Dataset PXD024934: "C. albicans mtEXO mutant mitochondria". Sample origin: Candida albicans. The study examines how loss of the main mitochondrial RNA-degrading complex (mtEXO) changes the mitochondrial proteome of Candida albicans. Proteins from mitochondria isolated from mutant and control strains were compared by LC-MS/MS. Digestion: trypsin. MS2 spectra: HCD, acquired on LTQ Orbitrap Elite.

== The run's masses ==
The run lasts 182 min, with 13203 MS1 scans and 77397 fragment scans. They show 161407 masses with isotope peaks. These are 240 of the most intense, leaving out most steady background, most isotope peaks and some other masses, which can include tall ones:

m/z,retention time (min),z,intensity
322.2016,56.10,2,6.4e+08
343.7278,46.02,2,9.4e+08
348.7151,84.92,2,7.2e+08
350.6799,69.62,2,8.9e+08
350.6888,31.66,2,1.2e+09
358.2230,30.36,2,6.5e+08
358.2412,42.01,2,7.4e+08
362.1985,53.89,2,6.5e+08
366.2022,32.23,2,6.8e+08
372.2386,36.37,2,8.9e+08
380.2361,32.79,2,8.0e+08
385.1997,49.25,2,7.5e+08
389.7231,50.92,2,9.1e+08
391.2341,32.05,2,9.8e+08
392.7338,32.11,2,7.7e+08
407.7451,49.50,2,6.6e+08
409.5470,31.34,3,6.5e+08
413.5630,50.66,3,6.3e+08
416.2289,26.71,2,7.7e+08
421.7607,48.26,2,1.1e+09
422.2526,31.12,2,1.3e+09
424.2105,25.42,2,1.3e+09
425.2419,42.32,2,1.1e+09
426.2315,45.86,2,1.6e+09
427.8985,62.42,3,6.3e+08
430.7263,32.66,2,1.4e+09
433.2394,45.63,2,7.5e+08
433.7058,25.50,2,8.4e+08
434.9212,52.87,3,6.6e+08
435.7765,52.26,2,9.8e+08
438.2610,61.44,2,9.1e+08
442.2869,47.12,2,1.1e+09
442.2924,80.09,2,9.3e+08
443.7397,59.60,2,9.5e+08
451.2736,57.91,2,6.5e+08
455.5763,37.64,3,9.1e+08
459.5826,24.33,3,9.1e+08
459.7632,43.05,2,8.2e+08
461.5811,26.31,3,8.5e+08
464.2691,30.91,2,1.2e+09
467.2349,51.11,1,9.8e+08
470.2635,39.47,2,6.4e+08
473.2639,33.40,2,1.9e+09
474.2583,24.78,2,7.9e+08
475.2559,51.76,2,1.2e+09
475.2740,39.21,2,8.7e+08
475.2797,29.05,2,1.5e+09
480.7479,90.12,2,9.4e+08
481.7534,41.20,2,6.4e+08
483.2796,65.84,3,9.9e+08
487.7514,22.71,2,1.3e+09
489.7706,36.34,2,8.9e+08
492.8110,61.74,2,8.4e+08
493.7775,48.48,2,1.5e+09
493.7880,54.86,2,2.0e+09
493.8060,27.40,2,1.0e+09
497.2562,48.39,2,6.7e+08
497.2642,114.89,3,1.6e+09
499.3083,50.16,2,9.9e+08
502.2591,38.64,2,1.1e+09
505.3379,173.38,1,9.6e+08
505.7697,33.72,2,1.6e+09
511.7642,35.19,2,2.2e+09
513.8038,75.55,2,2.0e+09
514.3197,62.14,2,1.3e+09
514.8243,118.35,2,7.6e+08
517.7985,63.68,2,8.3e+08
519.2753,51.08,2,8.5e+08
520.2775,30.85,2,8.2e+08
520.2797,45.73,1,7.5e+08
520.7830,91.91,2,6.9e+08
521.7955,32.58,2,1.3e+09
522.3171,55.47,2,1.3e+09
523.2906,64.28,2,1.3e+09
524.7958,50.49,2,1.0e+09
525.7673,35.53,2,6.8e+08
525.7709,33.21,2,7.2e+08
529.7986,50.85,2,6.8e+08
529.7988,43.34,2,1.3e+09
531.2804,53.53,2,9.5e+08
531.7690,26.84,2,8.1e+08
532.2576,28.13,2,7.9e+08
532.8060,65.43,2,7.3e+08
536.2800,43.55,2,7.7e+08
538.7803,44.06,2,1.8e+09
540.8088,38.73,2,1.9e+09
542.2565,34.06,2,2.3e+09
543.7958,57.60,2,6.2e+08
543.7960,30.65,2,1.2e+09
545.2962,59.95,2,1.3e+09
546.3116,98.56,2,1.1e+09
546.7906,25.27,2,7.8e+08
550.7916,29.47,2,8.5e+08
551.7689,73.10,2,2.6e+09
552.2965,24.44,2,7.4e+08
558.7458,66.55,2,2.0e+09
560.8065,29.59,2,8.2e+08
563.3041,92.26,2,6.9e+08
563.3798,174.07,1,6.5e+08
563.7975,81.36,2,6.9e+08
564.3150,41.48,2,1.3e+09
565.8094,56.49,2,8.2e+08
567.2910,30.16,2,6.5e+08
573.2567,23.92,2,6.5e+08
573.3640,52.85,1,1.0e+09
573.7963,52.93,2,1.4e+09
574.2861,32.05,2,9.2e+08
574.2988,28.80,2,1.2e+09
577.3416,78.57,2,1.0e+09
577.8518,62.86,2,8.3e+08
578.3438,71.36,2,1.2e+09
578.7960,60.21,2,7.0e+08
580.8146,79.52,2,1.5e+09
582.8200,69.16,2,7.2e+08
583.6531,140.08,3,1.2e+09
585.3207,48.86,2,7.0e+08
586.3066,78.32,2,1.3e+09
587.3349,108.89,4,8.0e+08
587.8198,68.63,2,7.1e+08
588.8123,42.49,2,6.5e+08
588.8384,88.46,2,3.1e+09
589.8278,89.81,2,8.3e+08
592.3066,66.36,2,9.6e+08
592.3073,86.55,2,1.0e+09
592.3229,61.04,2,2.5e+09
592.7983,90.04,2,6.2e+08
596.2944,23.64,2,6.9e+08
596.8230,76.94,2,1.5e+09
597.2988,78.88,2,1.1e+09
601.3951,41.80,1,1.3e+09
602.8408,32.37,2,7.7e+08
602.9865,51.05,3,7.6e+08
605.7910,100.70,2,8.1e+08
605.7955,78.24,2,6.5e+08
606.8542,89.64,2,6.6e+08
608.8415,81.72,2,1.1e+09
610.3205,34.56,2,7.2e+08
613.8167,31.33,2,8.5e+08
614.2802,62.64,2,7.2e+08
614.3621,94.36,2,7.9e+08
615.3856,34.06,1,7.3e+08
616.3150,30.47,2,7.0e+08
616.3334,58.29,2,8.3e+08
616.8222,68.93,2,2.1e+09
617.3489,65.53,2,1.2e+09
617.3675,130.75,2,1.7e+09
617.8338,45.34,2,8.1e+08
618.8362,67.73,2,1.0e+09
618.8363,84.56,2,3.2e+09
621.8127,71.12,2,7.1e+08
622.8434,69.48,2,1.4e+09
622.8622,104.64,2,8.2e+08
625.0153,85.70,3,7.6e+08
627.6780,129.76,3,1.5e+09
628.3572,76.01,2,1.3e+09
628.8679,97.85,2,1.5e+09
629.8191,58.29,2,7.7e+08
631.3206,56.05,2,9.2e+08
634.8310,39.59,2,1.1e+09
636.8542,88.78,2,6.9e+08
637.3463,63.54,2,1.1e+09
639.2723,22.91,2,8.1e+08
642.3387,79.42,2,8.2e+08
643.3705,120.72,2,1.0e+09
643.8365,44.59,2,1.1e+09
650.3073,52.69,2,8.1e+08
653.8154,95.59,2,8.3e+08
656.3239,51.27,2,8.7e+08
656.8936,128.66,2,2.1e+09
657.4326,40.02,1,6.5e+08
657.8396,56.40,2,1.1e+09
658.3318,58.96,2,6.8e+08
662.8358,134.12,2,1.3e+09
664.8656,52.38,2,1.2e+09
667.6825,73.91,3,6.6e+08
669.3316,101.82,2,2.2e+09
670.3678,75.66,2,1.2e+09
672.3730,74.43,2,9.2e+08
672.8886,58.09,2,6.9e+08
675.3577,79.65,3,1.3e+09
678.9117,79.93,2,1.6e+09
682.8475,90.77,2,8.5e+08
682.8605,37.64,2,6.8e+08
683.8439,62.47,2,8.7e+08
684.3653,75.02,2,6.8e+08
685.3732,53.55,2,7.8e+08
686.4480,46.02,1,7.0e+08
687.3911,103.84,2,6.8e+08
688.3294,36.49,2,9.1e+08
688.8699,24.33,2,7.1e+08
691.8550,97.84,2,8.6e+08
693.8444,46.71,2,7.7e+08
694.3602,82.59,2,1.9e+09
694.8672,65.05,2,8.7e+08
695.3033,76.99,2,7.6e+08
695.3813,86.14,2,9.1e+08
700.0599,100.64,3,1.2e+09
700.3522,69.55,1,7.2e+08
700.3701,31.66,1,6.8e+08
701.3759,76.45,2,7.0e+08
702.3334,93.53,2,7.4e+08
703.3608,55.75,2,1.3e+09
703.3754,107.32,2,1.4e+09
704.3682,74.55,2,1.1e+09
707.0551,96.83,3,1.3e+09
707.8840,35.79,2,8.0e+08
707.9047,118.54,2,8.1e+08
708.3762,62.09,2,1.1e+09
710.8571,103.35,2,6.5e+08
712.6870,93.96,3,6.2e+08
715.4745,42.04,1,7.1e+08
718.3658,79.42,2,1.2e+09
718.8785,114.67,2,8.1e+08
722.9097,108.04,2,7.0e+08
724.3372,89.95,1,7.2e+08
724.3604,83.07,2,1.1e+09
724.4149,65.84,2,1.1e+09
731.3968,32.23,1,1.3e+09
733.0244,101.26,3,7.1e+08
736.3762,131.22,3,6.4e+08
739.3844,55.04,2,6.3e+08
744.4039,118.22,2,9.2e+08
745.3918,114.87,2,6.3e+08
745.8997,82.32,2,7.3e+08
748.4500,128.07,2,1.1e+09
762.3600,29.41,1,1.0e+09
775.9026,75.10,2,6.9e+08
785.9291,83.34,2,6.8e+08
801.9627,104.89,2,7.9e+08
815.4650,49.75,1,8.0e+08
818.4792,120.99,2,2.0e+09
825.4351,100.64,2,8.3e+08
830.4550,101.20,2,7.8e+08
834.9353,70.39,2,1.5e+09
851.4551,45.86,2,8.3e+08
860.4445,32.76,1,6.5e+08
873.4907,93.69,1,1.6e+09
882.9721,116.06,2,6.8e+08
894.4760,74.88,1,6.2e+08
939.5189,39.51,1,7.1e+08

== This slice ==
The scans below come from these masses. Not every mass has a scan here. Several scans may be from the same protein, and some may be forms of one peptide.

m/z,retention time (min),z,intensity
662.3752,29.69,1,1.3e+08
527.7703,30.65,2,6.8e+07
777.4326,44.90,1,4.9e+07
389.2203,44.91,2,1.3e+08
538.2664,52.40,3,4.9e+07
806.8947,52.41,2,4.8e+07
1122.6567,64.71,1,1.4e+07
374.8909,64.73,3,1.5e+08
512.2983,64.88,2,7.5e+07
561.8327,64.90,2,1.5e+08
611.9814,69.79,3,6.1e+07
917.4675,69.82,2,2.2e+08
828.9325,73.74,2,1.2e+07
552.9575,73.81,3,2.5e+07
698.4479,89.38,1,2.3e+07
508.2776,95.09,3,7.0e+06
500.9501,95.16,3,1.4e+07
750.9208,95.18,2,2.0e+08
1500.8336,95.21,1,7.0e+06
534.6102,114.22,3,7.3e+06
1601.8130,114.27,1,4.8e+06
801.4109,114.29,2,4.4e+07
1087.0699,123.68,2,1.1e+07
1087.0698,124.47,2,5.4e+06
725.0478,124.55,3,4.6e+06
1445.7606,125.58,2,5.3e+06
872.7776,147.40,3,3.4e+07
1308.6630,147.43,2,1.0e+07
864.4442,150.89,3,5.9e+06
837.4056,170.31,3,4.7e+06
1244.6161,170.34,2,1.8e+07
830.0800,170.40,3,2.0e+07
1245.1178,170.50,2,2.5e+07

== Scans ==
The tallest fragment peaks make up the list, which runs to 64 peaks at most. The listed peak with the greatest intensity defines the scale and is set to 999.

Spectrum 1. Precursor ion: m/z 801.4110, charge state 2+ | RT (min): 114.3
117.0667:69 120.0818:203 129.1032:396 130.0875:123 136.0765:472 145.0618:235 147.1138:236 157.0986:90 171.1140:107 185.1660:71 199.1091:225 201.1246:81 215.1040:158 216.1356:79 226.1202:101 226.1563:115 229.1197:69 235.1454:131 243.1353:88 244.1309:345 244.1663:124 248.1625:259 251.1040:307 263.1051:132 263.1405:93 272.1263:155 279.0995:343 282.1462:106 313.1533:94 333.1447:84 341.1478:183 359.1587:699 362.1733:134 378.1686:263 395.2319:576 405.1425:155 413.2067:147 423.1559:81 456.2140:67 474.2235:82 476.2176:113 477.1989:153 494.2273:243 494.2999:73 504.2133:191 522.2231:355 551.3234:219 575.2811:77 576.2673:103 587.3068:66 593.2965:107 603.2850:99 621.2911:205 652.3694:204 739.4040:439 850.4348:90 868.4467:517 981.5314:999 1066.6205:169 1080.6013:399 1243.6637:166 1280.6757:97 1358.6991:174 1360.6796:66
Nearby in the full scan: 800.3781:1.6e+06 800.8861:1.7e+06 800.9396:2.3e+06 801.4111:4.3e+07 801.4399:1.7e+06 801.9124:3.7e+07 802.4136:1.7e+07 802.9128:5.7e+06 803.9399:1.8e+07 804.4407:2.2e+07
Candidate: SGVDYVIESTGVFTK
Assignment confidence: 99%
Lower-ranked matches: none found
From: Glyceraldehyde-3-phosphate dehydrogenase (TDH3, Q5ADM7)
Annotation:
| m/z | ion |
|---|---|
| 981.5314 | y9+ |
| 359.1587 | b4+ |
| 395.2319 | y3+ |
| 868.4467 | y8+ |
| 136.0765 | imm(Y) |
| 739.4040 | y7+ |
| 1080.6013 | y10+ |
| 129.1032 | y1-H2O+ |
| 522.2231 | b5+ |
| 244.1309 | b3+ |
| 279.0995 | int. DY |
| 251.1040 | int. DY-CO |
| 378.1686 | int. VDY |
| 248.1625 | y2+ |
| 494.2273 | a5+ |
| 147.1138 | y1+ |
| 145.0618 | b2+ |
| 551.3234 | y5+ |
| 621.2911 | b6+ |
| 652.3694 | y6+ |
| 120.0818 | imm(F) |
| 504.2133 | b5-H2O+ |
| 341.1478 | b4-H2O+ |
| 1358.6991 | y12+ |
| 1243.6637 | y11+ |
| 215.1040 | int. VD |
| 272.1263 | int. GVD |
| 235.1454 | int. YV-CO |
| 130.0875 | y1-NH3+ |
| 593.2965 | a6+ |
| 226.1202 | b3-H2O+ |
| 603.2850 | b6-H2O+ |
| 263.1405 | int. YV |
| 850.4348 | y8-H2O+ |
| 157.0986 | int. GV |
| 243.1353 | int. IE |
| 216.1356 | a3+ |
| 494.2999 | y4+ |
| 117.0667 | a2+ |

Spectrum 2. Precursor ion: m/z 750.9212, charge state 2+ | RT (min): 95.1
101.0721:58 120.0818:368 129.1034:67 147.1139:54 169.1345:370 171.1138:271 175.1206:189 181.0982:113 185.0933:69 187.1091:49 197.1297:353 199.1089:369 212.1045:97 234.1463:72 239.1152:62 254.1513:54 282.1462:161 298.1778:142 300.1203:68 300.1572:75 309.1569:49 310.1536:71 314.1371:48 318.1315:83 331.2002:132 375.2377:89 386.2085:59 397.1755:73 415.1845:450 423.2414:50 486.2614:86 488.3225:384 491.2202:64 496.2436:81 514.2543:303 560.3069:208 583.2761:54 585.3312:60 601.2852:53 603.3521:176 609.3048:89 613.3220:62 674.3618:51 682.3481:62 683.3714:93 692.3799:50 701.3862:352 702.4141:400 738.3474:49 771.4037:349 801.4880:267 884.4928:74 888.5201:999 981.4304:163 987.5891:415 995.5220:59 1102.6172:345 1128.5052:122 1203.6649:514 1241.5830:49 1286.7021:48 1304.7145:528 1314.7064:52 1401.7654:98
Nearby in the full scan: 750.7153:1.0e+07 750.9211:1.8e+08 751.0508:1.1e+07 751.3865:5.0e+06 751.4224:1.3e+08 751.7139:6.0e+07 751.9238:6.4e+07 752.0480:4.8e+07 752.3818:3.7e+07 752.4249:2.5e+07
Candidate: VPTTDVSVVDLTVR
Assignment confidence: 99%
Lower-ranked matches: none found
From: Glyceraldehyde-3-phosphate dehydrogenase (TDH3, Q5ADM7)
Annotation:
| m/z | ion |
|---|---|
| 888.5201 | y8+ |
| 1304.7145 | y12+ |
| 1203.6649 | y11+ |
| 415.1845 | int. PTTD |
| 987.5891 | y9+ |
| 702.4141 | y6+ |
| 488.3225 | y4+ |
| 169.1345 | a2+ |
| 199.1089 | int. PT |
| 197.1297 | b2+ |
| 701.3862 | y13++ |
| 1102.6172 | y10+ |
| 514.2543 | b5+ |
| 171.1138 | int. PT-CO |
| 801.4880 | y7+ |
| 175.1206 | y1+ |
| 603.3521 | y5+ |
| 282.1462 | int. PTT-H2O |
| 298.1778 | b3+ |
| 181.0982 | int. PT-H2O |
| 1401.7654 | y13+ |
| 375.2377 | y3+ |
| 486.2614 | a5+ |
| 318.1315 | int. TTD |
| 496.2436 | b5-H2O+ |
| 300.1572 | int. PTT |
| 300.1203 | int. TTD-H2O |
| 682.3481 | b7-H2O+ |
| 613.3220 | b6+ |
| 585.3312 | a6+ |
| 601.2852 | int. PTTDVS |
| 692.3799 | y13-H2O++ |
| 187.1091 | int. VS |
| 1286.7021 | y12-H2O+ |

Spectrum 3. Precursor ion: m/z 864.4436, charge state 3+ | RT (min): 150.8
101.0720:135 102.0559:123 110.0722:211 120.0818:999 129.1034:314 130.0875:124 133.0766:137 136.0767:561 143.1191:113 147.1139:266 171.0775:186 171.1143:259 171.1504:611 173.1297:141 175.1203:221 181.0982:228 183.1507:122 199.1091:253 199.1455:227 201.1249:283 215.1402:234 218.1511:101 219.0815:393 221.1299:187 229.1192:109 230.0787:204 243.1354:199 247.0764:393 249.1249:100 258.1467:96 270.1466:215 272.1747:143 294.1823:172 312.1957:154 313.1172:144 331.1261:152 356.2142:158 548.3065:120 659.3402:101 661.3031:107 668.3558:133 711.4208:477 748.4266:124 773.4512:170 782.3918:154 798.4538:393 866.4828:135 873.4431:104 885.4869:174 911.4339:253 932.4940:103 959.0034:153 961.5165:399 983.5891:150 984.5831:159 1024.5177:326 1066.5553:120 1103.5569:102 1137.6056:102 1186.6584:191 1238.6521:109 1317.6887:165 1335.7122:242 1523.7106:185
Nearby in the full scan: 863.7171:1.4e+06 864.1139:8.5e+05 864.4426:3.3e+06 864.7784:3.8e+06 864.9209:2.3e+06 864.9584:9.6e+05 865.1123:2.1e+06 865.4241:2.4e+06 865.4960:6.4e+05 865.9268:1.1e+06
Candidate: VVNDTFGIEEGLMTTVHSITATQK
Assignment confidence: 90%
Lower-ranked matches: none found
From: Glyceraldehyde-3-phosphate dehydrogenase (TDH3, Q5ADM7)
Annotation:
| m/z | ion |
|---|---|
| 120.0818 | imm(F) |
| 171.1504 | a2+ |
| 129.1034 | y1-H2O+ |
| 147.1139 | y1+ |
| 199.1455 | b2+ |
| 110.0722 | imm(H) |
| 1186.6584 | y11+ |
| 885.4869 | y8+ |
| 1317.6887 | y12+ |
| 331.1261 | int. NDT |
| 313.1172 | int. NDT-H2O |
| 101.0720 | imm(Q) |
| 748.4266 | y7+ |
| 130.0875 | y1-NH3+ |
| 102.0559 | imm(E) |
| 548.3065 | y5+ |
| 873.4431 | y16++ |
| 659.3402 | y12++ |
| 258.1467 | y2-NH3+ |

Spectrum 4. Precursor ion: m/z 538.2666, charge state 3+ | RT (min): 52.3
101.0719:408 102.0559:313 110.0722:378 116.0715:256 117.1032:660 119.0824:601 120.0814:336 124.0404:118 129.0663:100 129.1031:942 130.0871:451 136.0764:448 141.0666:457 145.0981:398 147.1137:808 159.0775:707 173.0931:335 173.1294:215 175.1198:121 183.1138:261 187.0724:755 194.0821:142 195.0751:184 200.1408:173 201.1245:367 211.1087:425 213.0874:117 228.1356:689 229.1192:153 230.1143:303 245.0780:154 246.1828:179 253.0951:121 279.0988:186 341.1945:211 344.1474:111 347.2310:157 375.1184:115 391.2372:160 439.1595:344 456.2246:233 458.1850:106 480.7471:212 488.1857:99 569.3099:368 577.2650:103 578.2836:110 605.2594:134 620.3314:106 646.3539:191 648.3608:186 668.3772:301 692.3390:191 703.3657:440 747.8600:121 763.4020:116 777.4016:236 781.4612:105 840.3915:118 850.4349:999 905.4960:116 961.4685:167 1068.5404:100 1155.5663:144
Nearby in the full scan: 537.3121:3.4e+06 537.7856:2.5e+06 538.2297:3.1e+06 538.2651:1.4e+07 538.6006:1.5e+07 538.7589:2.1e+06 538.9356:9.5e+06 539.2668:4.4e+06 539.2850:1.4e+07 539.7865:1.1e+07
Candidate: GEVTASGDDLVIDGHK
Assignment confidence: 99%
Lower-ranked matches: none found
From: Glyceraldehyde-3-phosphate dehydrogenase (TDH3, Q5ADM7)
Annotation:
| m/z | ion |
|---|---|
| 129.1031 | y1-H2O+ |
| 147.1137 | y1+ |
| 187.0724 | b2+ |
| 159.0775 | a2+ |
| 130.0871 | y1-NH3+ |
| 110.0722 | imm(H) |
| 569.3099 | y5+ |
| 102.0559 | imm(E) |
| 668.3772 | y6+ |
| 456.2246 | y4+ |
| 341.1945 | y3+ |
| 391.2372 | y7++ |
| 1155.5663 | y11+ |
| 375.1184 | int. SGDD |
| 344.1474 | int. DDL |
| 578.2836 | y11++ |
| 781.4612 | y7+ |
| 1068.5404 | y10+ |

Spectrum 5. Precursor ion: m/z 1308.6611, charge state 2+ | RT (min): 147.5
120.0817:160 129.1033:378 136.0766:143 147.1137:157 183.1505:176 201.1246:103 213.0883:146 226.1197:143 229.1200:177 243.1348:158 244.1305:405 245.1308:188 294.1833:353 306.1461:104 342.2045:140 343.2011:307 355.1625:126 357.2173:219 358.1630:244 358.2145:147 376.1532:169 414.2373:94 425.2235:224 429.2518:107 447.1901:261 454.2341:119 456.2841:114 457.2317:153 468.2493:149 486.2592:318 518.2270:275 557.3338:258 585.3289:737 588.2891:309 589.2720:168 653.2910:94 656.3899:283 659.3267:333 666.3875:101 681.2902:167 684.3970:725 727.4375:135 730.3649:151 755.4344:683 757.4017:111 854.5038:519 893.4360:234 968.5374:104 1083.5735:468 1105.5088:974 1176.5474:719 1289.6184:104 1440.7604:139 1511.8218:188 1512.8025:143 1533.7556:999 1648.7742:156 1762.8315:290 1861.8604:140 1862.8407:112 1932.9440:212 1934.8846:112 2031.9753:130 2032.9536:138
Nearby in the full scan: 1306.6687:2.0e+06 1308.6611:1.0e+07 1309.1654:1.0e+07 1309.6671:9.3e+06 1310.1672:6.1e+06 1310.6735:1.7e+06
Candidate: KDIEVVAVNDPFIAPDYAAYMFK
Assignment confidence: 99%
Lower-ranked matches: none found
From: Glyceraldehyde-3-phosphate dehydrogenase (TDH3, Q5ADM7)
Annotation:
| m/z | ion |
|---|---|
| 1533.7556 | y13+ |
| 1105.5088 | y9+ |
| 585.3289 | b5+ |
| 684.3970 | b6+ |
| 1176.5474 | y10+ |
| 755.4344 | b7+ |
| 854.5038 | b8+ |
| 1083.5735 | b10+ |
| 244.1305 | b2+ |
| 129.1033 | y1-H2O+ |
| 294.1833 | y2+ |
| 659.3267 | y5+ |
| 486.2592 | b4+ |
| 588.2891 | y4+ |
| 1762.8315 | y15+ |
| 518.2270 | int. PDYAA |
| 447.1901 | int. APDY |
| 557.3338 | a5+ |
| 358.1630 | int. DIE |
| 893.4360 | y7+ |
| 425.2235 | y3+ |
| 357.2173 | b3+ |
| 1932.9440 | y17+ |
| 1511.8218 | b14+ |
| 245.1308 | int. PF |
| 229.1200 | int. DI |
| 376.1532 | int. PDY |
| 681.2902 | int. PDYAAY |
| 120.0817 | imm(F) |
| 243.1348 | int. IE |
| 147.1137 | y1+ |
| 1648.7742 | y14+ |
| 457.2317 | int. DIEV |
| 730.3649 | y6+ |
| 468.2493 | b4-H2O+ |
| 358.2145 | int. PFI |
| 213.0883 | int. DP |
| 226.1197 | b2-H2O+ |
| 136.0766 | imm(Y) |
| 342.2045 | int. IEV |
| 727.4375 | a7+ |
| 429.2518 | int. PFIA |
| 306.1461 | int. YAA |
| 201.1246 | int. DI-CO |
| 666.3875 | b6-H2O+ |

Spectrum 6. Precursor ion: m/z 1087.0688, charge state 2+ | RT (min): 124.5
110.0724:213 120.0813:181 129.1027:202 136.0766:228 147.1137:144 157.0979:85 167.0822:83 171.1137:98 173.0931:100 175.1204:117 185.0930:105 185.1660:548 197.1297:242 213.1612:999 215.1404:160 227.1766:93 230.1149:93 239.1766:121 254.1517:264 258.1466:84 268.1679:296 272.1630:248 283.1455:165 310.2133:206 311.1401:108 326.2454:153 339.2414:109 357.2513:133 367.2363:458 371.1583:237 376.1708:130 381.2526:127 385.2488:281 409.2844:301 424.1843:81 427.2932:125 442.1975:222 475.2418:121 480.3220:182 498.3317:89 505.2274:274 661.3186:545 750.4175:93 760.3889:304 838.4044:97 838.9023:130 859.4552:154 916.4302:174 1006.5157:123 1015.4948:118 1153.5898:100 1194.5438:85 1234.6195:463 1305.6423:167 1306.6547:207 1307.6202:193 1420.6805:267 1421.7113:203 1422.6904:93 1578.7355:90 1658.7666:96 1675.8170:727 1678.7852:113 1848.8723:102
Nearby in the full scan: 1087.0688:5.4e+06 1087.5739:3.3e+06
Candidate: VIITAPSADAPMFVVGVNEDK
Assignment confidence: 99%
Lower-ranked matches: none found
From: Glyceraldehyde-3-phosphate dehydrogenase (TDH3, Q5ADM7)
Annotation:
| m/z | ion |
|---|---|
| 213.1612 | b2+ |
| 1675.8170 | y16+ |
| 185.1660 | a2+ |
| 661.3186 | y6+ |
| 1234.6195 | y11+ |
| 760.3889 | y7+ |
| 409.2844 | b4-H2O+ |
| 505.2274 | y4+ |
| 1420.6805 | y13+ |
| 197.1297 | int. IT-H2O |
| 371.1583 | int. PSAD |
| 442.1975 | int. PSADA |
| 1306.6547 | y12+ isotope |
| 129.1027 | y1-H2O+ |
| 480.3220 | b5-H2O+ |
| 120.0813 | imm(F) |
| 1305.6423 | y12+ |
| 215.1404 | int. IT |
| 859.4552 | y8+ |
| 326.2454 | b3+ |
| 147.1137 | y1+ |
| 376.1708 | int. PMF |
| 838.9023 | y16++ isotope |
| 427.2932 | b4+ |
| 1006.5157 | y9+ |
| 475.2418 | int. PMFV |
| 185.0930 | int. PS |
| 173.0931 | int. TA |
| 838.4044 | y16++ |
| 1658.7666 | y16-NH3+ |
| 227.1766 | int. II |
| 1578.7355 | y15+ |
| 498.3317 | b5+ |
| 157.0979 | int. VG |
| 167.0822 | int. PS-H2O |

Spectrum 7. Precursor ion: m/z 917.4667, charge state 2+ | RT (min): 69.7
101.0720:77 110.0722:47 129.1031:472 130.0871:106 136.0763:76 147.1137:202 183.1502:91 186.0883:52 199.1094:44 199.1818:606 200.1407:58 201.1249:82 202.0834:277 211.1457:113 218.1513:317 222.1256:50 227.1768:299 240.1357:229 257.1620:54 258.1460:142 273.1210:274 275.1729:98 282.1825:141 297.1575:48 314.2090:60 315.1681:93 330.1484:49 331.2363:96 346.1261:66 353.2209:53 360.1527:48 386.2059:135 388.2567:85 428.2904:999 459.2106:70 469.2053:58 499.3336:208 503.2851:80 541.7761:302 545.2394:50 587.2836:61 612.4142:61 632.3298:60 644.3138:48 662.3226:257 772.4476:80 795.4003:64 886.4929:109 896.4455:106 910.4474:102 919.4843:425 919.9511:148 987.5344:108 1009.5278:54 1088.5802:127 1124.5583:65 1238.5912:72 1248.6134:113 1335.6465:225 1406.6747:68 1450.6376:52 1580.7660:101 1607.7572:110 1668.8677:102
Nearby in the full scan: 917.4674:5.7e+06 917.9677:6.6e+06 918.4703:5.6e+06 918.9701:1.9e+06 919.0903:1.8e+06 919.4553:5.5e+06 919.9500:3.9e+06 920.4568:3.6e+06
Candidate: IISNASC[Carbamidomethyl]TTNC[Carbamidomethyl]LAPLAK
Assignment confidence: 99%
Lower-ranked matches: none found
From: Glyceraldehyde-3-phosphate dehydrogenase (TDH3, Q5ADM7)
Annotation:
| m/z | ion |
|---|---|
| 428.2904 | y4+ |
| 199.1818 | a2+ |
| 129.1031 | y1-H2O+ |
| 218.1513 | y2+ |
| 227.1768 | b2+ |
| 202.0834 | int. SN |
| 273.1210 | int. SNA |
| 1335.6465 | y12+ |
| 499.3336 | y5+ |
| 147.1137 | y1+ |
| 282.1825 | int. LAP |
| 386.2059 | int. ISNA |
| 1088.5802 | y10+ |
| 1248.6134 | y11+ |
| 211.1457 | int. PL |
| 1607.7572 | y15+ |
| 886.4929 | y8+ |
| 987.5344 | y9+ |
| 130.0871 | y1-NH3+ |
| 331.2363 | y3+ |
| 315.1681 | int. ISN |
| 183.1502 | int. PL-CO |
| 201.1249 | y2-NH3+ |
| 772.4476 | y7+ |
| 1406.6747 | y13+ |
| 612.4142 | y6+ |
| 314.2090 | b3+ |
| 200.1407 | y2-H2O+ |
| 353.2209 | int. APLA |
| 186.0883 | int. NA |
| 297.1575 | int. ISN-H2O |
| 360.1527 | int. SNAS |

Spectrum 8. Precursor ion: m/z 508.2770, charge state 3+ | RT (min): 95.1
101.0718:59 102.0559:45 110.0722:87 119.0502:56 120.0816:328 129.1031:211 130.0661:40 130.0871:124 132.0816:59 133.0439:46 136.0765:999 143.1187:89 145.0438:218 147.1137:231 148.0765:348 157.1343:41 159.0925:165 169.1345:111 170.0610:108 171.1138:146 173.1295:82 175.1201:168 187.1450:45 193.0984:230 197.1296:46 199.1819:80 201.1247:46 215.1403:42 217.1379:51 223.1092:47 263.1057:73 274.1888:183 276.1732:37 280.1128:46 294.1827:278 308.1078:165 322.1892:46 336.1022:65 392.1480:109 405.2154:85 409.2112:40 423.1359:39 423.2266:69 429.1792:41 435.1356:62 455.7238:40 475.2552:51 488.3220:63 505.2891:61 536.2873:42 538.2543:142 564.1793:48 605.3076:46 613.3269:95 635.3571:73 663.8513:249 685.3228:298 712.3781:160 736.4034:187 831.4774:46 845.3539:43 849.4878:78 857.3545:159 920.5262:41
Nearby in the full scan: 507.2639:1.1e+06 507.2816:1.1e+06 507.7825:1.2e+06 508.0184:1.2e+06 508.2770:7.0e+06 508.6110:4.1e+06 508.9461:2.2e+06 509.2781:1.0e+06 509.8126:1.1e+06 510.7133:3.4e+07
Candidate: VPTTDVSVVDLTVR with a sodium ion in place of a proton (+21.982 Da) (unlocalised)
Assignment confidence: 40%
Lower-ranked matches: another sequence or form (confidence 60%)
From: Glyceraldehyde-3-phosphate dehydrogenase (TDH3, Q5ADM7), if the peptide is right
Annotation:
| m/z | ion |
|---|---|
| 663.8513 | y12++ |
| 274.1888 | y2+ |
| 175.1201 | y1+ |
| 712.3781 | y13++ |
| 169.1345 | a2+ |
| 613.3269 | b6+ |
| 488.3220 | y4+ |
| 505.2891 | y9++ |
| 475.2552 | y13+++ |
| 197.1296 | b2+ |

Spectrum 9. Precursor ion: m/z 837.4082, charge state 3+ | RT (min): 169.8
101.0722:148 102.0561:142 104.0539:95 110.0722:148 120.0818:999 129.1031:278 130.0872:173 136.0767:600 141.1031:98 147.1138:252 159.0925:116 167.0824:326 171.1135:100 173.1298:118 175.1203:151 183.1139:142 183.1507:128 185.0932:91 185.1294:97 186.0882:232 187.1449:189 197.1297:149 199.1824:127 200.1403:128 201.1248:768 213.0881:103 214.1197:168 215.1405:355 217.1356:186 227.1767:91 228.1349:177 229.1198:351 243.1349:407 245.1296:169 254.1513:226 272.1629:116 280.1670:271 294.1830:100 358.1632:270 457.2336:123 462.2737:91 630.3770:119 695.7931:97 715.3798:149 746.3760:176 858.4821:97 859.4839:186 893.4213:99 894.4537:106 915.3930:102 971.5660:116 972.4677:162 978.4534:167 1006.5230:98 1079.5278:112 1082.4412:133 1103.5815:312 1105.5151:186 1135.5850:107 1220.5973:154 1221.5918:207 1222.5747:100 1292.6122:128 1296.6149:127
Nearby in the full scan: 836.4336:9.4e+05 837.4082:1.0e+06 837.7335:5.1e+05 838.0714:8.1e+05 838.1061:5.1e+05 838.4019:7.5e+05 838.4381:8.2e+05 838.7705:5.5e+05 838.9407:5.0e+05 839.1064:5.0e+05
Candidate: DIEVVAVNDPFIAPDYAAYMFK with a sodium ion in place of a proton (+21.982 Da) (unlocalised)
Assignment confidence: 40%
Lower-ranked matches: another sequence or form (confidence 60%)
From: Glyceraldehyde-3-phosphate dehydrogenase (TDH3, Q5ADM7), if the peptide is right
Annotation:
| m/z | ion |
|---|---|
| 120.0818 | imm(F) |
| 201.1248 | a2+ |
| 136.0767 | imm(Y) |
| 229.1198 | b2+ |
| 129.1031 | y1-H2O+ |
| 358.1632 | b3+ |
| 147.1138 | y1+ |
| 1221.5918 | b11+ |
| 1105.5151 | y9+ |
| 130.0872 | y1-NH3+ |
| 102.0561 | imm(E) |
| 457.2336 | b4+ |
| 294.1830 | y2+ |
| 893.4213 | y7+ |
| 104.0539 | imm(M) |

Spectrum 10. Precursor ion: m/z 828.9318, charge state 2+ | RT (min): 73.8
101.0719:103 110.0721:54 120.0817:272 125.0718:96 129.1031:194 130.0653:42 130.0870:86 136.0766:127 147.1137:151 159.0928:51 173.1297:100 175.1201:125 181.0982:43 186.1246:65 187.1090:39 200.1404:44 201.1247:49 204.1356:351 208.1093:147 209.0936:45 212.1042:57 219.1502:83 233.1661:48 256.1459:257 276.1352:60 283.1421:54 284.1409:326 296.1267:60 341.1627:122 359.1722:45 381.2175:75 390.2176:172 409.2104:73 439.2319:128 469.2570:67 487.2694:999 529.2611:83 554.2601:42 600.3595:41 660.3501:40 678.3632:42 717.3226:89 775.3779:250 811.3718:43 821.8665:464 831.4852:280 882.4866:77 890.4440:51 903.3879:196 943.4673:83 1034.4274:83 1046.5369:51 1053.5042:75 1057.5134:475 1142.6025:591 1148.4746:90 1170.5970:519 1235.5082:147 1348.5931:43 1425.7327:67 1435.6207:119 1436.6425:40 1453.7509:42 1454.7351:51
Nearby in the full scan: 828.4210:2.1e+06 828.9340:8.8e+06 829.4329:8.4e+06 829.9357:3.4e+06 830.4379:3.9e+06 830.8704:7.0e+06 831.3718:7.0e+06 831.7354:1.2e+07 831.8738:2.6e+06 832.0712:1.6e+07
Candidate: VFQERDPANIPWGK
Assignment confidence: 99%
Lower-ranked matches: none found
From: Glyceraldehyde-3-phosphate dehydrogenase (TDH3, Q5ADM7)
Annotation:
| m/z | ion |
|---|---|
| 487.2694 | y4+ |
| 1142.6025 | a10+ |
| 1170.5970 | b10+ |
| 1057.5134 | b9+ |
| 204.1356 | y2+ |
| 284.1409 | int. PW |
| 120.0817 | imm(F) |
| 256.1459 | int. PW-CO |
| 775.3779 | b6+ |
| 129.1031 | y1-H2O+ |
| 390.2176 | y3+ |
| 147.1137 | y1+ |
| 341.1627 | int. PWG |
| 101.0719 | imm(Q) |
| 130.0870 | y1-NH3+ |
| 219.1502 | a2+ |
| 529.2611 | b9++ |
| 943.4673 | b8+ |
| 882.4866 | y8+ |
| 469.2570 | y4-H2O+ |
| 186.1246 | y2-H2O+ |
| 276.1352 | int. FQ |
| 283.1421 | int. PAN |
| 159.0928 | imm(W) |
| 600.3595 | y5+ |
| 660.3501 | b5+ |
| 187.1090 | y2-NH3+ |

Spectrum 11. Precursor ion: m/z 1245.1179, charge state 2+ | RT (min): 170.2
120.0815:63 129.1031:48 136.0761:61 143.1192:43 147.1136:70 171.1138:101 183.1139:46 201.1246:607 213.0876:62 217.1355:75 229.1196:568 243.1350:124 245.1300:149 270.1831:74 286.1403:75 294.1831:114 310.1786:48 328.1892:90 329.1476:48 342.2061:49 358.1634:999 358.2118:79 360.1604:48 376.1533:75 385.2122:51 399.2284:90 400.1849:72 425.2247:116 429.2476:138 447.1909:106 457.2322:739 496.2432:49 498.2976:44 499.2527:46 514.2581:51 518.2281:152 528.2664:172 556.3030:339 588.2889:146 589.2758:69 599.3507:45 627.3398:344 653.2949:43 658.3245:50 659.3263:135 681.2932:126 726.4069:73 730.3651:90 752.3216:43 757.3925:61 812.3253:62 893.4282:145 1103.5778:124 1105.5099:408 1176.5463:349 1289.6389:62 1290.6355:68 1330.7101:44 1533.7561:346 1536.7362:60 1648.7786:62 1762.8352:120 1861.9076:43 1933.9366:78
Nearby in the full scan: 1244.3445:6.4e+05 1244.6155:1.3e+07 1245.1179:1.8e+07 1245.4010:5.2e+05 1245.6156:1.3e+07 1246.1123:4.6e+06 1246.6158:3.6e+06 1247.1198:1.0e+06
Candidate: DIEVVAVNDPFIAPDYAAYMFK with an M+1 precursor
Assignment confidence: 99%
Lower-ranked matches: none found
From: Glyceraldehyde-3-phosphate dehydrogenase (TDH3, Q5ADM7)
Annotation:
| m/z | ion |
|---|---|
| 358.1634 | b3+ |
| 457.2322 | b4+ |
| 201.1246 | a2+ |
| 229.1196 | b2+ |
| 1105.5099 | y9+ |
| 1176.5463 | y10+ |
| 1533.7561 | y13+ |
| 627.3398 | b6+ |
| 556.3030 | b5+ |
| 518.2281 | int. PDYAA |
| 245.1300 | int. PF |
| 588.2889 | y4+ |
| 893.4282 | y7+ |
| 659.3263 | y5+ |
| 681.2932 | int. PDYAAY |
| 243.1350 | int. IE |
| 1762.8352 | y15+ |
| 425.2247 | y3+ |
| 294.1831 | y2+ |
| 447.1909 | int. APDY |
| 171.1138 | int. VA |
| 399.2284 | int. EVVA |
| 328.1892 | int. EVV |
| 730.3651 | y6+ |
| 217.1355 | int. PF-CO |
| 376.1533 | int. PDY |
| 270.1831 | int. VVA |
| 726.4069 | b7+ |
| 400.1849 | int. AVND |
| 147.1136 | y1+ |
| 1290.6355 | y11+ isotope |
| 120.0815 | imm(F) |
| 1289.6389 | y11+ |
| 1648.7786 | y14+ |
| 213.0876 | int. DP |
| 136.0761 | imm(Y) |
| 342.2061 | int. IEV |
| 329.1476 | int. VND |
| 129.1031 | y1-H2O+ |
| 310.1786 | int. EVV-H2O |
| 360.1604 | int. DPF |
| 143.1192 | int. VA-CO |
| 1861.9076 | y16+ |

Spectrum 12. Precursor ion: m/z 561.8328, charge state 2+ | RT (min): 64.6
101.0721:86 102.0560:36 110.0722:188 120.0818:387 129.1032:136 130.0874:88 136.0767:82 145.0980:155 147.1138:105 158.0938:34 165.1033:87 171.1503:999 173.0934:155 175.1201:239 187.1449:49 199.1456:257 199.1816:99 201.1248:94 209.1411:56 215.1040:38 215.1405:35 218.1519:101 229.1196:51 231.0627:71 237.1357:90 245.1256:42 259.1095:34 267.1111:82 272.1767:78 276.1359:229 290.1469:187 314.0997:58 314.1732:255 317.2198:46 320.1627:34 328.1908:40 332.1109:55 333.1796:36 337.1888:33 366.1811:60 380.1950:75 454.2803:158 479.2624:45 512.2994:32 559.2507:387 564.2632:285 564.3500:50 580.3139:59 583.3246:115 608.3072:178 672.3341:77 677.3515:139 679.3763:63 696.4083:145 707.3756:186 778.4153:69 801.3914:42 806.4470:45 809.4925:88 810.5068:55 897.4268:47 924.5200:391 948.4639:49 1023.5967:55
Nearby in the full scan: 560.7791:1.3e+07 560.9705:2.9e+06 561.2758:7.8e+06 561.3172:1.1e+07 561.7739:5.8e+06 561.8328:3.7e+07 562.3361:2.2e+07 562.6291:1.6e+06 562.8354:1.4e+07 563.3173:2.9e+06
Candidate: VVDLLEHVAK
Assignment confidence: 99%
Lower-ranked matches: none found
From: Glyceraldehyde-3-phosphate dehydrogenase (TDH3, Q5ADM7)
Annotation:
| m/z | ion |
|---|---|
| 171.1503 | a2+ |
| 924.5200 | y8+ |
| 199.1456 | b2+ |
| 314.1732 | b3+ |
| 110.0722 | imm(H) |
| 454.2803 | y4+ |
| 696.4083 | y6+ |
| 129.1032 | y1-H2O+ |
| 583.3246 | y5+ |
| 147.1138 | y1+ |
| 218.1519 | y2+ |
| 201.1248 | y2-NH3+ |
| 237.1357 | int. HV |
| 809.4925 | y7+ |
| 130.0874 | y1-NH3+ |
| 267.1111 | int. EH |
| 380.1950 | int. LEH |
| 679.3763 | y6-NH3+ |
| 366.1811 | int. EHV |
| 209.1411 | int. HV-CO |
| 1023.5967 | y9+ |
| 229.1196 | int. DL |
| 317.2198 | y3+ |
| 806.4470 | b7+ |
| 479.2624 | int. LEHV |
| 328.1908 | int. VDL |
| 215.1040 | int. VD |
| 102.0560 | imm(E) |
| 512.2994 | y9++ |

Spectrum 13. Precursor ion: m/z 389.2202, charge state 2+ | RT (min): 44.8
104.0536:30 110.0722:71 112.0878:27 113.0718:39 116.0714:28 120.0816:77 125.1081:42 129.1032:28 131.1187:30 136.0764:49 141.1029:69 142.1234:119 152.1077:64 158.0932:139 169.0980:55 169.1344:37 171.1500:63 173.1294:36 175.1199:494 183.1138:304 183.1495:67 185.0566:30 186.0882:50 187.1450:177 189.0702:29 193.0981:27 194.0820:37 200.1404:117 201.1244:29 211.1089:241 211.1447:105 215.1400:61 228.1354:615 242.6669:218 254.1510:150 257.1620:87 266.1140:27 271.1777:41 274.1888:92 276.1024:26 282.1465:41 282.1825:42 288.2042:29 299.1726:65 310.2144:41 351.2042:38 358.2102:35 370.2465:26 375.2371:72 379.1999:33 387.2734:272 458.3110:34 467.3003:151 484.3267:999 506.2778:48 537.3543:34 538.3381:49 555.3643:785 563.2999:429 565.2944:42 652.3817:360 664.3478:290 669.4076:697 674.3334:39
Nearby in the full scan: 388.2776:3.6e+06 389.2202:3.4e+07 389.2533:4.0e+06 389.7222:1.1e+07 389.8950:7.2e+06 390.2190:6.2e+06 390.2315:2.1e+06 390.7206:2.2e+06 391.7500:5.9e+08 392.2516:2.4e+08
Candidate: LTGMSLR
Assignment confidence: 99%
Lower-ranked matches: none found
From: Glyceraldehyde-3-phosphate dehydrogenase (TDH3, Q5ADM7)
Annotation:
| m/z | ion |
|---|---|
| 175.1199 | y1+ |
| 563.2999 | y5+ |
| 664.3478 | y6+ |
| 187.1450 | a2+ |
| 254.1510 | b3-H2O+ |
| 158.0932 | y1-NH3+ |
| 375.2371 | y3+ |
| 215.1400 | b2+ |
| 506.2778 | y4+ |
| 271.1777 | y2-NH3+ |
| 358.2102 | y3-NH3+ |
| 104.0536 | imm(M) |
| 288.2042 | y2+ |
| 112.0878 | imm(R-NH3) |
| 276.1024 | int. GMS |

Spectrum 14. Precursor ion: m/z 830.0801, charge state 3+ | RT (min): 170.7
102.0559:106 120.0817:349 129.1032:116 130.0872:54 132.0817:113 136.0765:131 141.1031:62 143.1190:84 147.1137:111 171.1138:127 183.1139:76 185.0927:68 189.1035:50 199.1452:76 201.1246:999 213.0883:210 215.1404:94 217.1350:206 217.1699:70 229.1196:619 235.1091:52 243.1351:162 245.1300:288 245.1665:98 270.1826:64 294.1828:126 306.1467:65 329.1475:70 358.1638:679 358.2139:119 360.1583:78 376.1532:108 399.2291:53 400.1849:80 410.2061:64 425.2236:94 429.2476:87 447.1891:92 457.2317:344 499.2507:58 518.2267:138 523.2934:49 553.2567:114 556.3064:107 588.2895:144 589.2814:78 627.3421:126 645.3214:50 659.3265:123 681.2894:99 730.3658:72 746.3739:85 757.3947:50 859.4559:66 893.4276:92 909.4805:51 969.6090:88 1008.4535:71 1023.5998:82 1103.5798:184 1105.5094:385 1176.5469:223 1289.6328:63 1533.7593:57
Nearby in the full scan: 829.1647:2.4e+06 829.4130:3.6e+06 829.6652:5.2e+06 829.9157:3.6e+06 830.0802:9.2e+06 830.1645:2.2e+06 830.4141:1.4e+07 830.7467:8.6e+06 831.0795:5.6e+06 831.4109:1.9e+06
Against scan 5, the neutral mass is about 128.09 Da lighter. The peaks in common include that scan's y3+, y4+, y5+, y6+, y7+, y9+, y10+ and y13+. Moved by the same mass: scan 5's b4+ to 358.1638 (b3+ here), b5+ to 457.2317 (b4+ here), b6+ to 556.3064 (b5+ here), b7+ to 627.3421 (b6+ here).
Candidate: DIEVVAVNDPFIAPDYAAYMFK
Assignment confidence: 99%
Lower-ranked matches: none found
From: Glyceraldehyde-3-phosphate dehydrogenase (TDH3, Q5ADM7)
Annotation:
| m/z | ion |
|---|---|
| 201.1246 | a2+ |
| 358.1638 | b3+ |
| 229.1196 | b2+ |
| 1105.5094 | y9+ |
| 120.0817 | imm(F) |
| 457.2317 | b4+ |
| 245.1300 | int. PF |
| 1176.5469 | y10+ |
| 213.0883 | int. DP |
| 217.1350 | int. PF-CO |
| 243.1351 | int. IE |
| 588.2895 | y4+ |
| 518.2267 | int. PDYAA |
| 136.0765 | imm(Y) |
| 171.1138 | int. VA |
| 294.1828 | y2+ |
| 627.3421 | b6+ |
| 659.3265 | y5+ |
| 358.2139 | int. PFI |
| 129.1032 | y1-H2O+ |
| 553.2567 | y9++ |
| 147.1137 | y1+ |
| 376.1532 | int. PDY |
| 556.3064 | b5+ |
| 102.0559 | imm(E) |
| 681.2894 | int. PDYAAY |
| 425.2236 | y3+ |
| 215.1404 | int. IE-CO |
| 893.4276 | y7+ |
| 447.1891 | int. APDY |
| 143.1190 | int. VA-CO |
| 400.1849 | int. AVND |
| 360.1583 | int. DPF |
| 199.1452 | int. VV |
| 730.3658 | y6+ |
| 1008.4535 | y8+ |
| 329.1475 | int. VND |
| 185.0927 | int. DP-CO |
| 306.1467 | int. YAA |
| 270.1826 | int. VVA |
| 1289.6328 | y11+ |
| 1533.7593 | y13+ |
| 130.0872 | y1-NH3+ |
| 399.2291 | int. EVVA |
| 235.1091 | int. YA |
| 645.3214 | y11++ |

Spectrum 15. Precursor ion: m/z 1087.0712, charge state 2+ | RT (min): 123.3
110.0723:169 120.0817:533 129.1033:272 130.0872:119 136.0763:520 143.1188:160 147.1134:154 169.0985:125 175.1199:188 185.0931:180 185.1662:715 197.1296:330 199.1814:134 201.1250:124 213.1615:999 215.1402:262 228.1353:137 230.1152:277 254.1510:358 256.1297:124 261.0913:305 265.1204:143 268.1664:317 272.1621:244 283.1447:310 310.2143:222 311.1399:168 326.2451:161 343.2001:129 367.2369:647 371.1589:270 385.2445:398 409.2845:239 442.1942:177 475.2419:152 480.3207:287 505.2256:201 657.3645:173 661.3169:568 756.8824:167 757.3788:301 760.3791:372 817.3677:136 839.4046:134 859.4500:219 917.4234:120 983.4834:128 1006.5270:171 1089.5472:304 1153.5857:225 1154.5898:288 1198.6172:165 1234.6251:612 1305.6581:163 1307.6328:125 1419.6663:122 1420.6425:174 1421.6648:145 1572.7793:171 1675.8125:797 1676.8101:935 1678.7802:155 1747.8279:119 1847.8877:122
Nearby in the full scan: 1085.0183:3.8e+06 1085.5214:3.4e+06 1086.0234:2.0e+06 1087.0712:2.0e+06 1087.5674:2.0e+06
The same precursor as scan 6. Shared peaks include that scan's y4+, y6+, y7+, y8+, y9+, y11+, y12+ and y16+.
Candidate: VIITAPSADAPMFVVGVNEDK
Assignment confidence: 99%
Lower-ranked matches: none found
From: Glyceraldehyde-3-phosphate dehydrogenase (TDH3, Q5ADM7)
Annotation:
| m/z | ion |
|---|---|
| 213.1615 | b2+ |
| 1676.8101 | y16+ isotope |
| 1675.8125 | y16+ |
| 185.1662 | a2+ |
| 1234.6251 | y11+ |
| 661.3169 | y6+ |
| 120.0817 | imm(F) |
| 760.3791 | y7+ |
| 480.3207 | b5-H2O+ |
| 129.1033 | y1-H2O+ |
| 371.1589 | int. PSAD |
| 409.2845 | b4-H2O+ |
| 859.4500 | y8+ |
| 505.2256 | y4+ |
| 442.1942 | int. PSADA |
| 1006.5270 | y9+ |
| 1305.6581 | y12+ |
| 326.2451 | b3+ |
| 147.1134 | y1+ |
| 475.2419 | int. PMFV |
| 256.1297 | int. APS |
| 1847.8877 | y18+ |
| 130.0872 | y1-NH3+ |

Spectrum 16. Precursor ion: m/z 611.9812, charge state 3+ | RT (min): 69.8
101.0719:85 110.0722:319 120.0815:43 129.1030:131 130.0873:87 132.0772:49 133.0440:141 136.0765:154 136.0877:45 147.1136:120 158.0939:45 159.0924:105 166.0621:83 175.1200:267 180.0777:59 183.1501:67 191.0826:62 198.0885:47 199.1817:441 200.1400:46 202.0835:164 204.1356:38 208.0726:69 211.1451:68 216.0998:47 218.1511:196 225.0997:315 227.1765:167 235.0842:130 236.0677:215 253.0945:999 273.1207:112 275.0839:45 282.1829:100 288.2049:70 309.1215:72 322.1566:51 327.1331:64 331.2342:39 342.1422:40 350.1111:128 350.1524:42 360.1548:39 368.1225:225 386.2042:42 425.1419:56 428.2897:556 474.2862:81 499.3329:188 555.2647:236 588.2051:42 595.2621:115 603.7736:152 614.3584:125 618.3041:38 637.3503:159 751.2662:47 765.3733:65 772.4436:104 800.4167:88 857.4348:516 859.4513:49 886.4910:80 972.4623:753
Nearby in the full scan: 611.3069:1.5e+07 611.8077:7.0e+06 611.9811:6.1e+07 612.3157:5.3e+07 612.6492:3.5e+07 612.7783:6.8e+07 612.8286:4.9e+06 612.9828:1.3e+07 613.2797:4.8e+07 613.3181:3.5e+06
The same neutral mass as scan 7, at another charge and at about the same time. Shared peaks include scan 7's b2+, y1+, y2+, y3+, y4+, y7+ and y8+.
Candidate: IISNASC[Carbamidomethyl]TTNC[Carbamidomethyl]LAPLAK
Assignment confidence: 99%
Lower-ranked matches: none found
From: Glyceraldehyde-3-phosphate dehydrogenase (TDH3, Q5ADM7)
Annotation:
| m/z | ion |
|---|---|
| 428.2897 | y4+ |
| 199.1817 | a2+ |
| 218.1511 | y2+ |
| 227.1765 | b2+ |
| 133.0440 | imm(C(cam)) |
| 129.1030 | y1-H2O+ |
| 147.1136 | y1+ |
| 273.1207 | int. SNA |
| 772.4436 | y7+ |
| 282.1829 | int. LAP |
| 130.0873 | y1-NH3+ |
| 886.4910 | y8+ |
| 200.1400 | y2-H2O+ |
| 386.2042 | int. ISNA |
| 331.2342 | y3+ |
| 360.1548 | int. SNAS |
Apparently also in the isolation window: DHDGYYWIR, charge 2, m/z 612.78; its peaks: y1+ 175.1200, b2+ 253.0945, y2+ 288.2049, b3+ 368.1225, b4+ 425.1419, y3+ 474.2862, b5+ 588.2051, y4+ 637.3503, y5+ 800.4167, y6+ 857.4348, y7+ 972.4623

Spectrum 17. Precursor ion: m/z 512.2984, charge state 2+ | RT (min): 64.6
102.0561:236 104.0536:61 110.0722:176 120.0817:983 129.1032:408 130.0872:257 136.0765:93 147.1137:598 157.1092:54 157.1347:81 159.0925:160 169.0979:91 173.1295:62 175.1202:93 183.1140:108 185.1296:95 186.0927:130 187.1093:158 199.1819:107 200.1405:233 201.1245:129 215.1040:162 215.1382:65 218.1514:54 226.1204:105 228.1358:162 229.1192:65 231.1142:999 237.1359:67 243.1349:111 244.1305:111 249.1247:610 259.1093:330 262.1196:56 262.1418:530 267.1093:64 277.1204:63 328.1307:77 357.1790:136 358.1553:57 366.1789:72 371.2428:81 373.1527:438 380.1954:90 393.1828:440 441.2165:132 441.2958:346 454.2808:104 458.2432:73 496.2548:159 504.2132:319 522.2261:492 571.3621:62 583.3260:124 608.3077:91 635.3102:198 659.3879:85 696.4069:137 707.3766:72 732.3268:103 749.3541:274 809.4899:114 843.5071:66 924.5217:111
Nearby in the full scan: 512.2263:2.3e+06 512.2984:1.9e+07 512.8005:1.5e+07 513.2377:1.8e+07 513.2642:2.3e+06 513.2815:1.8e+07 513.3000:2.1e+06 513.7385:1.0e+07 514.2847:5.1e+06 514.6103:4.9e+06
Against scan 12, this peptide measures about 99.07 Da lighter. The two peak together, so the shorter may have broken off the longer in the ion source. Shared peaks include scan 12's y1+, y2+, y4+, y5+, y6+, y7+ and y8+. Moved by the same mass: that scan's b3+ to 215.1040 (b2+ here), b7+ to 707.3766 (b6+ here).
Candidate: VDLLEHVAK
Assignment confidence: 99%
Lower-ranked matches: none found
From: Glyceraldehyde-3-phosphate dehydrogenase (TDH3, Q5ADM7)
Annotation:
| m/z | ion |
|---|---|
| 147.1137 | y1+ |
| 129.1032 | y1-H2O+ |
| 130.0872 | y1-NH3+ |
| 102.0561 | imm(E) |
| 200.1405 | y2-H2O+ |
| 110.0722 | imm(H) |
| 215.1040 | b2+ |
| 187.1093 | a2+ |
| 696.4069 | y6+ |
| 201.1245 | y2-NH3+ |
| 583.3260 | y5+ |
| 809.4899 | y7+ |
| 924.5217 | y8+ |
| 454.2808 | y4+ |
| 707.3766 | b6+ |
| 218.1514 | y2+ |

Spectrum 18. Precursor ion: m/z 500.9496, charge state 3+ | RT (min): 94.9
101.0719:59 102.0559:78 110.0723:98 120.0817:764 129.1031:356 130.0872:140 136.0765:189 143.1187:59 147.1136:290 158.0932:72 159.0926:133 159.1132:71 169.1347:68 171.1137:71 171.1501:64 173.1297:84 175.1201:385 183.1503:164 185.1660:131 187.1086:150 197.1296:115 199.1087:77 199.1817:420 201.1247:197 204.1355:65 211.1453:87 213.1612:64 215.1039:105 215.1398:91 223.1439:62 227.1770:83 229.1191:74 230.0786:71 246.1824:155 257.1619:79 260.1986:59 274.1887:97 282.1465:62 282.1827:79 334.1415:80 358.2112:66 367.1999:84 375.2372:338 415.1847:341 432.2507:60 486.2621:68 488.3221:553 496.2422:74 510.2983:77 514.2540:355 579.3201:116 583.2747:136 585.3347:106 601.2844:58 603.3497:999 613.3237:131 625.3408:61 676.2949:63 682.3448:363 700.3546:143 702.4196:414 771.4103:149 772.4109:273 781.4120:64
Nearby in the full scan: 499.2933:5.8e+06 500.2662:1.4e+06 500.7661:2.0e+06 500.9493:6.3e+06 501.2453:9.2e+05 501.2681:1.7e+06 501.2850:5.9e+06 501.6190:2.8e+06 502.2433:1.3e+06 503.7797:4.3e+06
The same neutral mass as scan 2, in a different charge state and at about the same time. Shared peaks include that scan's b2+, b5+, b6+, y1+, y3+, y4+, y5+ and y6+.
Candidate: VPTTDVSVVDLTVR
Assignment confidence: 99%
Lower-ranked matches: none found
From: Glyceraldehyde-3-phosphate dehydrogenase (TDH3, Q5ADM7)
Annotation:
| m/z | ion |
|---|---|
| 603.3497 | y5+ |
| 488.3221 | y4+ |
| 702.4196 | y6+ |
| 175.1201 | y1+ |
| 682.3448 | b7-H2O+ |
| 514.2540 | b5+ |
| 415.1847 | int. PTTD |
| 375.2372 | y3+ |
| 201.1247 | int. TV |
| 187.1086 | int. VS |
| 700.3546 | b7+ |
| 613.3237 | b6+ |
| 197.1296 | b2+ |
| 585.3347 | y5-H2O+ |
| 215.1039 | int. DV |
| 274.1887 | y2+ |
| 215.1398 | int. LT |
| 173.1297 | int. TV-CO |
| 257.1619 | y2-NH3+ |
| 199.1087 | int. PT |
| 496.2422 | b5-H2O+ |
| 229.1191 | int. DL |
| 158.0932 | y1-NH3+ |
| 171.1137 | int. PT-CO |
| 159.1132 | int. VS-CO |
| 486.2621 | a5+ |
| 169.1347 | a2+ |
| 358.2112 | y3-NH3+ |
| 781.4120 | b8-H2O+ |
| 601.2844 | int. PTTDVS |

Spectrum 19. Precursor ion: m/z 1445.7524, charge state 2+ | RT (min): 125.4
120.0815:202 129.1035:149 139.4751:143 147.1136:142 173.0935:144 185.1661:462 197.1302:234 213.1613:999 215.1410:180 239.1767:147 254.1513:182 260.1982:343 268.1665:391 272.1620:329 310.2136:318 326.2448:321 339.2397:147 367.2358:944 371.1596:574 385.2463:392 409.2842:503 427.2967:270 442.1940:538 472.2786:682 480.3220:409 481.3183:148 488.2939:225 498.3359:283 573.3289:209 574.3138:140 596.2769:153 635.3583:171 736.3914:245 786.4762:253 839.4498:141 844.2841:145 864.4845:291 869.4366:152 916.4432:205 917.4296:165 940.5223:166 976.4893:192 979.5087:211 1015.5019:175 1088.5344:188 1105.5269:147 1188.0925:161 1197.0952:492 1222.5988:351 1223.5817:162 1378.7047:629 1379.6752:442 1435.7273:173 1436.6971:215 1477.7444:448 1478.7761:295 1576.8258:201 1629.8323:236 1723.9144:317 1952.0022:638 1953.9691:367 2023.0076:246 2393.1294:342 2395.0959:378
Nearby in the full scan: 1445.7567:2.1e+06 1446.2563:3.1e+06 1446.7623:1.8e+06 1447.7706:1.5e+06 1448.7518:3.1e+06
Against scan 15, this peptide measures about 717.36 Da heavier. Shared peaks include that scan's b2+, b3+ and y1+. Shifted by that mass: that scan's y4+ to 1222.5988 (y10+ here), y6+ to 1378.7047 (y12+ here), y7+ to 1477.7444 (y13+ here), y8+ to 1576.8258 (y14+ here), y9+ to 1723.9144 (y15+ here).
Candidate: VIITAPSADAPMFVVGVNEDKYTPDLK
Assignment confidence: 99%
Lower-ranked matches: none found
From: Glyceraldehyde-3-phosphate dehydrogenase (TDH3, Q5ADM7)
Annotation:
| m/z | ion |
|---|---|
| 213.1613 | b2+ |
| 472.2786 | y4+ |
| 1952.0022 | y17+ |
| 1378.7047 | y12+ |
| 371.1596 | int. PSAD |
| 442.1940 | int. PSADA |
| 409.2842 | b4-H2O+ |
| 1197.0952 | y22++ |
| 185.1661 | a2+ |
| 1477.7444 | y13+ |
| 480.3220 | b5-H2O+ |
| 1222.5988 | y10+ |
| 260.1982 | y2+ |
| 326.2448 | b3+ |
| 1723.9144 | y15+ |
| 864.4845 | y7+ |
| 498.3359 | b5+ |
| 427.2967 | b4+ |
| 2023.0076 | y18+ |
| 736.3914 | y6+ |
| 197.1302 | int. IT-H2O |
| 979.5087 | y8+ |
| 573.3289 | y5+ |
| 120.0815 | imm(F) |
| 1576.8258 | y14+ |
| 976.4893 | y17++ |
| 215.1410 | int. IT |
| 1188.0925 | y22-H2O++ |
| 129.1035 | y1-H2O+ |
| 173.0935 | int. TA |
| 147.1136 | y1+ |

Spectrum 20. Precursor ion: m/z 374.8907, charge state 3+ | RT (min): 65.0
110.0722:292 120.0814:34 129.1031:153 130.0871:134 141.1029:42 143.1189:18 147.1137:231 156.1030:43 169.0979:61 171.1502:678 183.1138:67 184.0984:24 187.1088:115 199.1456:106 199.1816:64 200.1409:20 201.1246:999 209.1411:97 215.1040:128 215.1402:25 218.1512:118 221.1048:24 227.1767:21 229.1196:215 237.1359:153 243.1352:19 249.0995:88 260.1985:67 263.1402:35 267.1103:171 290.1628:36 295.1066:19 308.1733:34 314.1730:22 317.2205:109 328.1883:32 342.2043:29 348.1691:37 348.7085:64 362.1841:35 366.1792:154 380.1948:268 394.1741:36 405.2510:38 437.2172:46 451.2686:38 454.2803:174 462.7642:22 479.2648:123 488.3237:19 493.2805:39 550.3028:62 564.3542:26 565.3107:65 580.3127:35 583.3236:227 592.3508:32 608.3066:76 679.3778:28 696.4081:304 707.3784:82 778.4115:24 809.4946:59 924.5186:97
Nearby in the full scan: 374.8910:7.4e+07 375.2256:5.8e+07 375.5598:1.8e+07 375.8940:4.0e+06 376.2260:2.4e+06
The same neutral mass as scan 12, at another charge and at about the same time. Recurring here: scan 12's y1+, y2+, y3+, y4+, y5+, y6+, y7+ and y8+.
Candidate: VVDLLEHVAK
Assignment confidence: 99%
Lower-ranked matches: none found
From: Glyceraldehyde-3-phosphate dehydrogenase (TDH3, Q5ADM7)
Annotation:
| m/z | ion |
|---|---|
| 201.1246 | y2-NH3+ |
| 171.1502 | a2+ |
| 696.4081 | y6+ |
| 110.0722 | imm(H) |
| 380.1948 | int. LEH |
| 147.1137 | y1+ |
| 583.3236 | y5+ |
| 229.1196 | int. DL |
| 454.2803 | y4+ |
| 267.1103 | int. EH |
| 366.1792 | int. EHV |
| 129.1031 | y1-H2O+ |
| 237.1359 | int. HV |
| 130.0871 | y1-NH3+ |
| 215.1040 | int. VD |
| 479.2648 | int. LEHV |
| 218.1512 | y2+ |
| 187.1088 | int. VD-CO |
| 317.2205 | y3+ |
| 199.1456 | b2+ |
| 209.1411 | int. HV-CO |
| 924.5186 | y8+ |
| 249.0995 | int. EH-H2O |
| 565.3107 | y5-H2O+ |
| 348.7085 | y6++ |
| 199.1816 | int. LL-CO |
| 809.4946 | y7+ |
| 437.2172 | int. EHVA |
| 493.2805 | int. LLEH |
| 405.2510 | y7++ |
| 348.1691 | int. EHV-H2O |
| 362.1841 | int. LEH-H2O |
| 308.1733 | int. HVA |
| 328.1883 | int. VDL |
| 342.2043 | int. DLL |
| 679.3778 | y6-NH3+ |
| 215.1402 | int. LE-CO |
| 462.7642 | y8++ |
| 314.1730 | b3+ |
| 227.1767 | int. LL |
| 200.1409 | y2-H2O+ |
| 243.1352 | int. LE |

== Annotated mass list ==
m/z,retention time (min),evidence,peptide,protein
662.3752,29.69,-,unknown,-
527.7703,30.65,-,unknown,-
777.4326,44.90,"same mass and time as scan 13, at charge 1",LTGMSLR,TDH3
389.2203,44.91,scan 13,LTGMSLR,TDH3
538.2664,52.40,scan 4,GEVTASGDDLVIDGHK,TDH3
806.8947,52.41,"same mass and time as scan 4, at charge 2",GEVTASGDDLVIDGHK,TDH3
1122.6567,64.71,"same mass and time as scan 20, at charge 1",VVDLLEHVAK,TDH3
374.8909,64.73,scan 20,VVDLLEHVAK,TDH3
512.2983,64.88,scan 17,VDLLEHVAK,TDH3
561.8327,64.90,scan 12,VVDLLEHVAK,TDH3
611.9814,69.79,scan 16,IISNASC[Carbamidomethyl]TTNC[Carbamidomethyl]LAPLAK,TDH3
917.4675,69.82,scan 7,IISNASC[Carbamidomethyl]TTNC[Carbamidomethyl]LAPLAK,TDH3
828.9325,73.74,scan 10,VFQERDPANIPWGK,TDH3
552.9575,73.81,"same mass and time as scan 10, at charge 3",VFQERDPANIPWGK,TDH3
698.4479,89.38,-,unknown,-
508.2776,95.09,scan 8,VPTTDVSVVDLTVR with a sodium ion in place of a proton (+21.982 Da) (unlocalised) (only a guess),"TDH3, if the peptide is right"
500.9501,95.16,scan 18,VPTTDVSVVDLTVR,TDH3
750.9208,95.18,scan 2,VPTTDVSVVDLTVR,TDH3
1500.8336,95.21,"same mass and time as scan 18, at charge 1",VPTTDVSVVDLTVR,TDH3
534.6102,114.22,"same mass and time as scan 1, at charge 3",SGVDYVIESTGVFTK,TDH3
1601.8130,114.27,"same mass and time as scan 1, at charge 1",SGVDYVIESTGVFTK,TDH3
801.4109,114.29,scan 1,SGVDYVIESTGVFTK,TDH3
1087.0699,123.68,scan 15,VIITAPSADAPMFVVGVNEDK,TDH3
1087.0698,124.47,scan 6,VIITAPSADAPMFVVGVNEDK,TDH3
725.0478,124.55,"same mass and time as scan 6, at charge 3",VIITAPSADAPMFVVGVNEDK,TDH3
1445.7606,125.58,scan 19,VIITAPSADAPMFVVGVNEDKYTPDLK,TDH3
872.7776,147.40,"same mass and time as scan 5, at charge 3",KDIEVVAVNDPFIAPDYAAYMFK,TDH3
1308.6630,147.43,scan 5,KDIEVVAVNDPFIAPDYAAYMFK,TDH3
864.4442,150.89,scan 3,VVNDTFGIEEGLMTTVHSITATQK,TDH3
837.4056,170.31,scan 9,"DIEVVAVNDPFIAPDYAAYMFK, carrying a sodium ion in place of a proton (+21.982 Da) at an undetermined site (only a guess)","TDH3, if the peptide is right"
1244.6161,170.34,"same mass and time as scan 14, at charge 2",DIEVVAVNDPFIAPDYAAYMFK,TDH3
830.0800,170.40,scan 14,DIEVVAVNDPFIAPDYAAYMFK,TDH3
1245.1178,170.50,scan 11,DIEVVAVNDPFIAPDYAAYMFK with an M+1 precursor,TDH3

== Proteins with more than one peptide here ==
- Scans 1, 2, 3, 4, 5, 6, 7, 10, 11, 12, 13, 14, 15, 16, 17, 18, 19 and 20: 13 peptides of Glyceraldehyde-3-phosphate dehydrogenase (TDH3, Q5ADM7). These scans cover residues 25-47, 57-72, 75-103, 118-185, 227-247 and 323-332 of its 335 residues. Scans 8 and 9 may belong here too.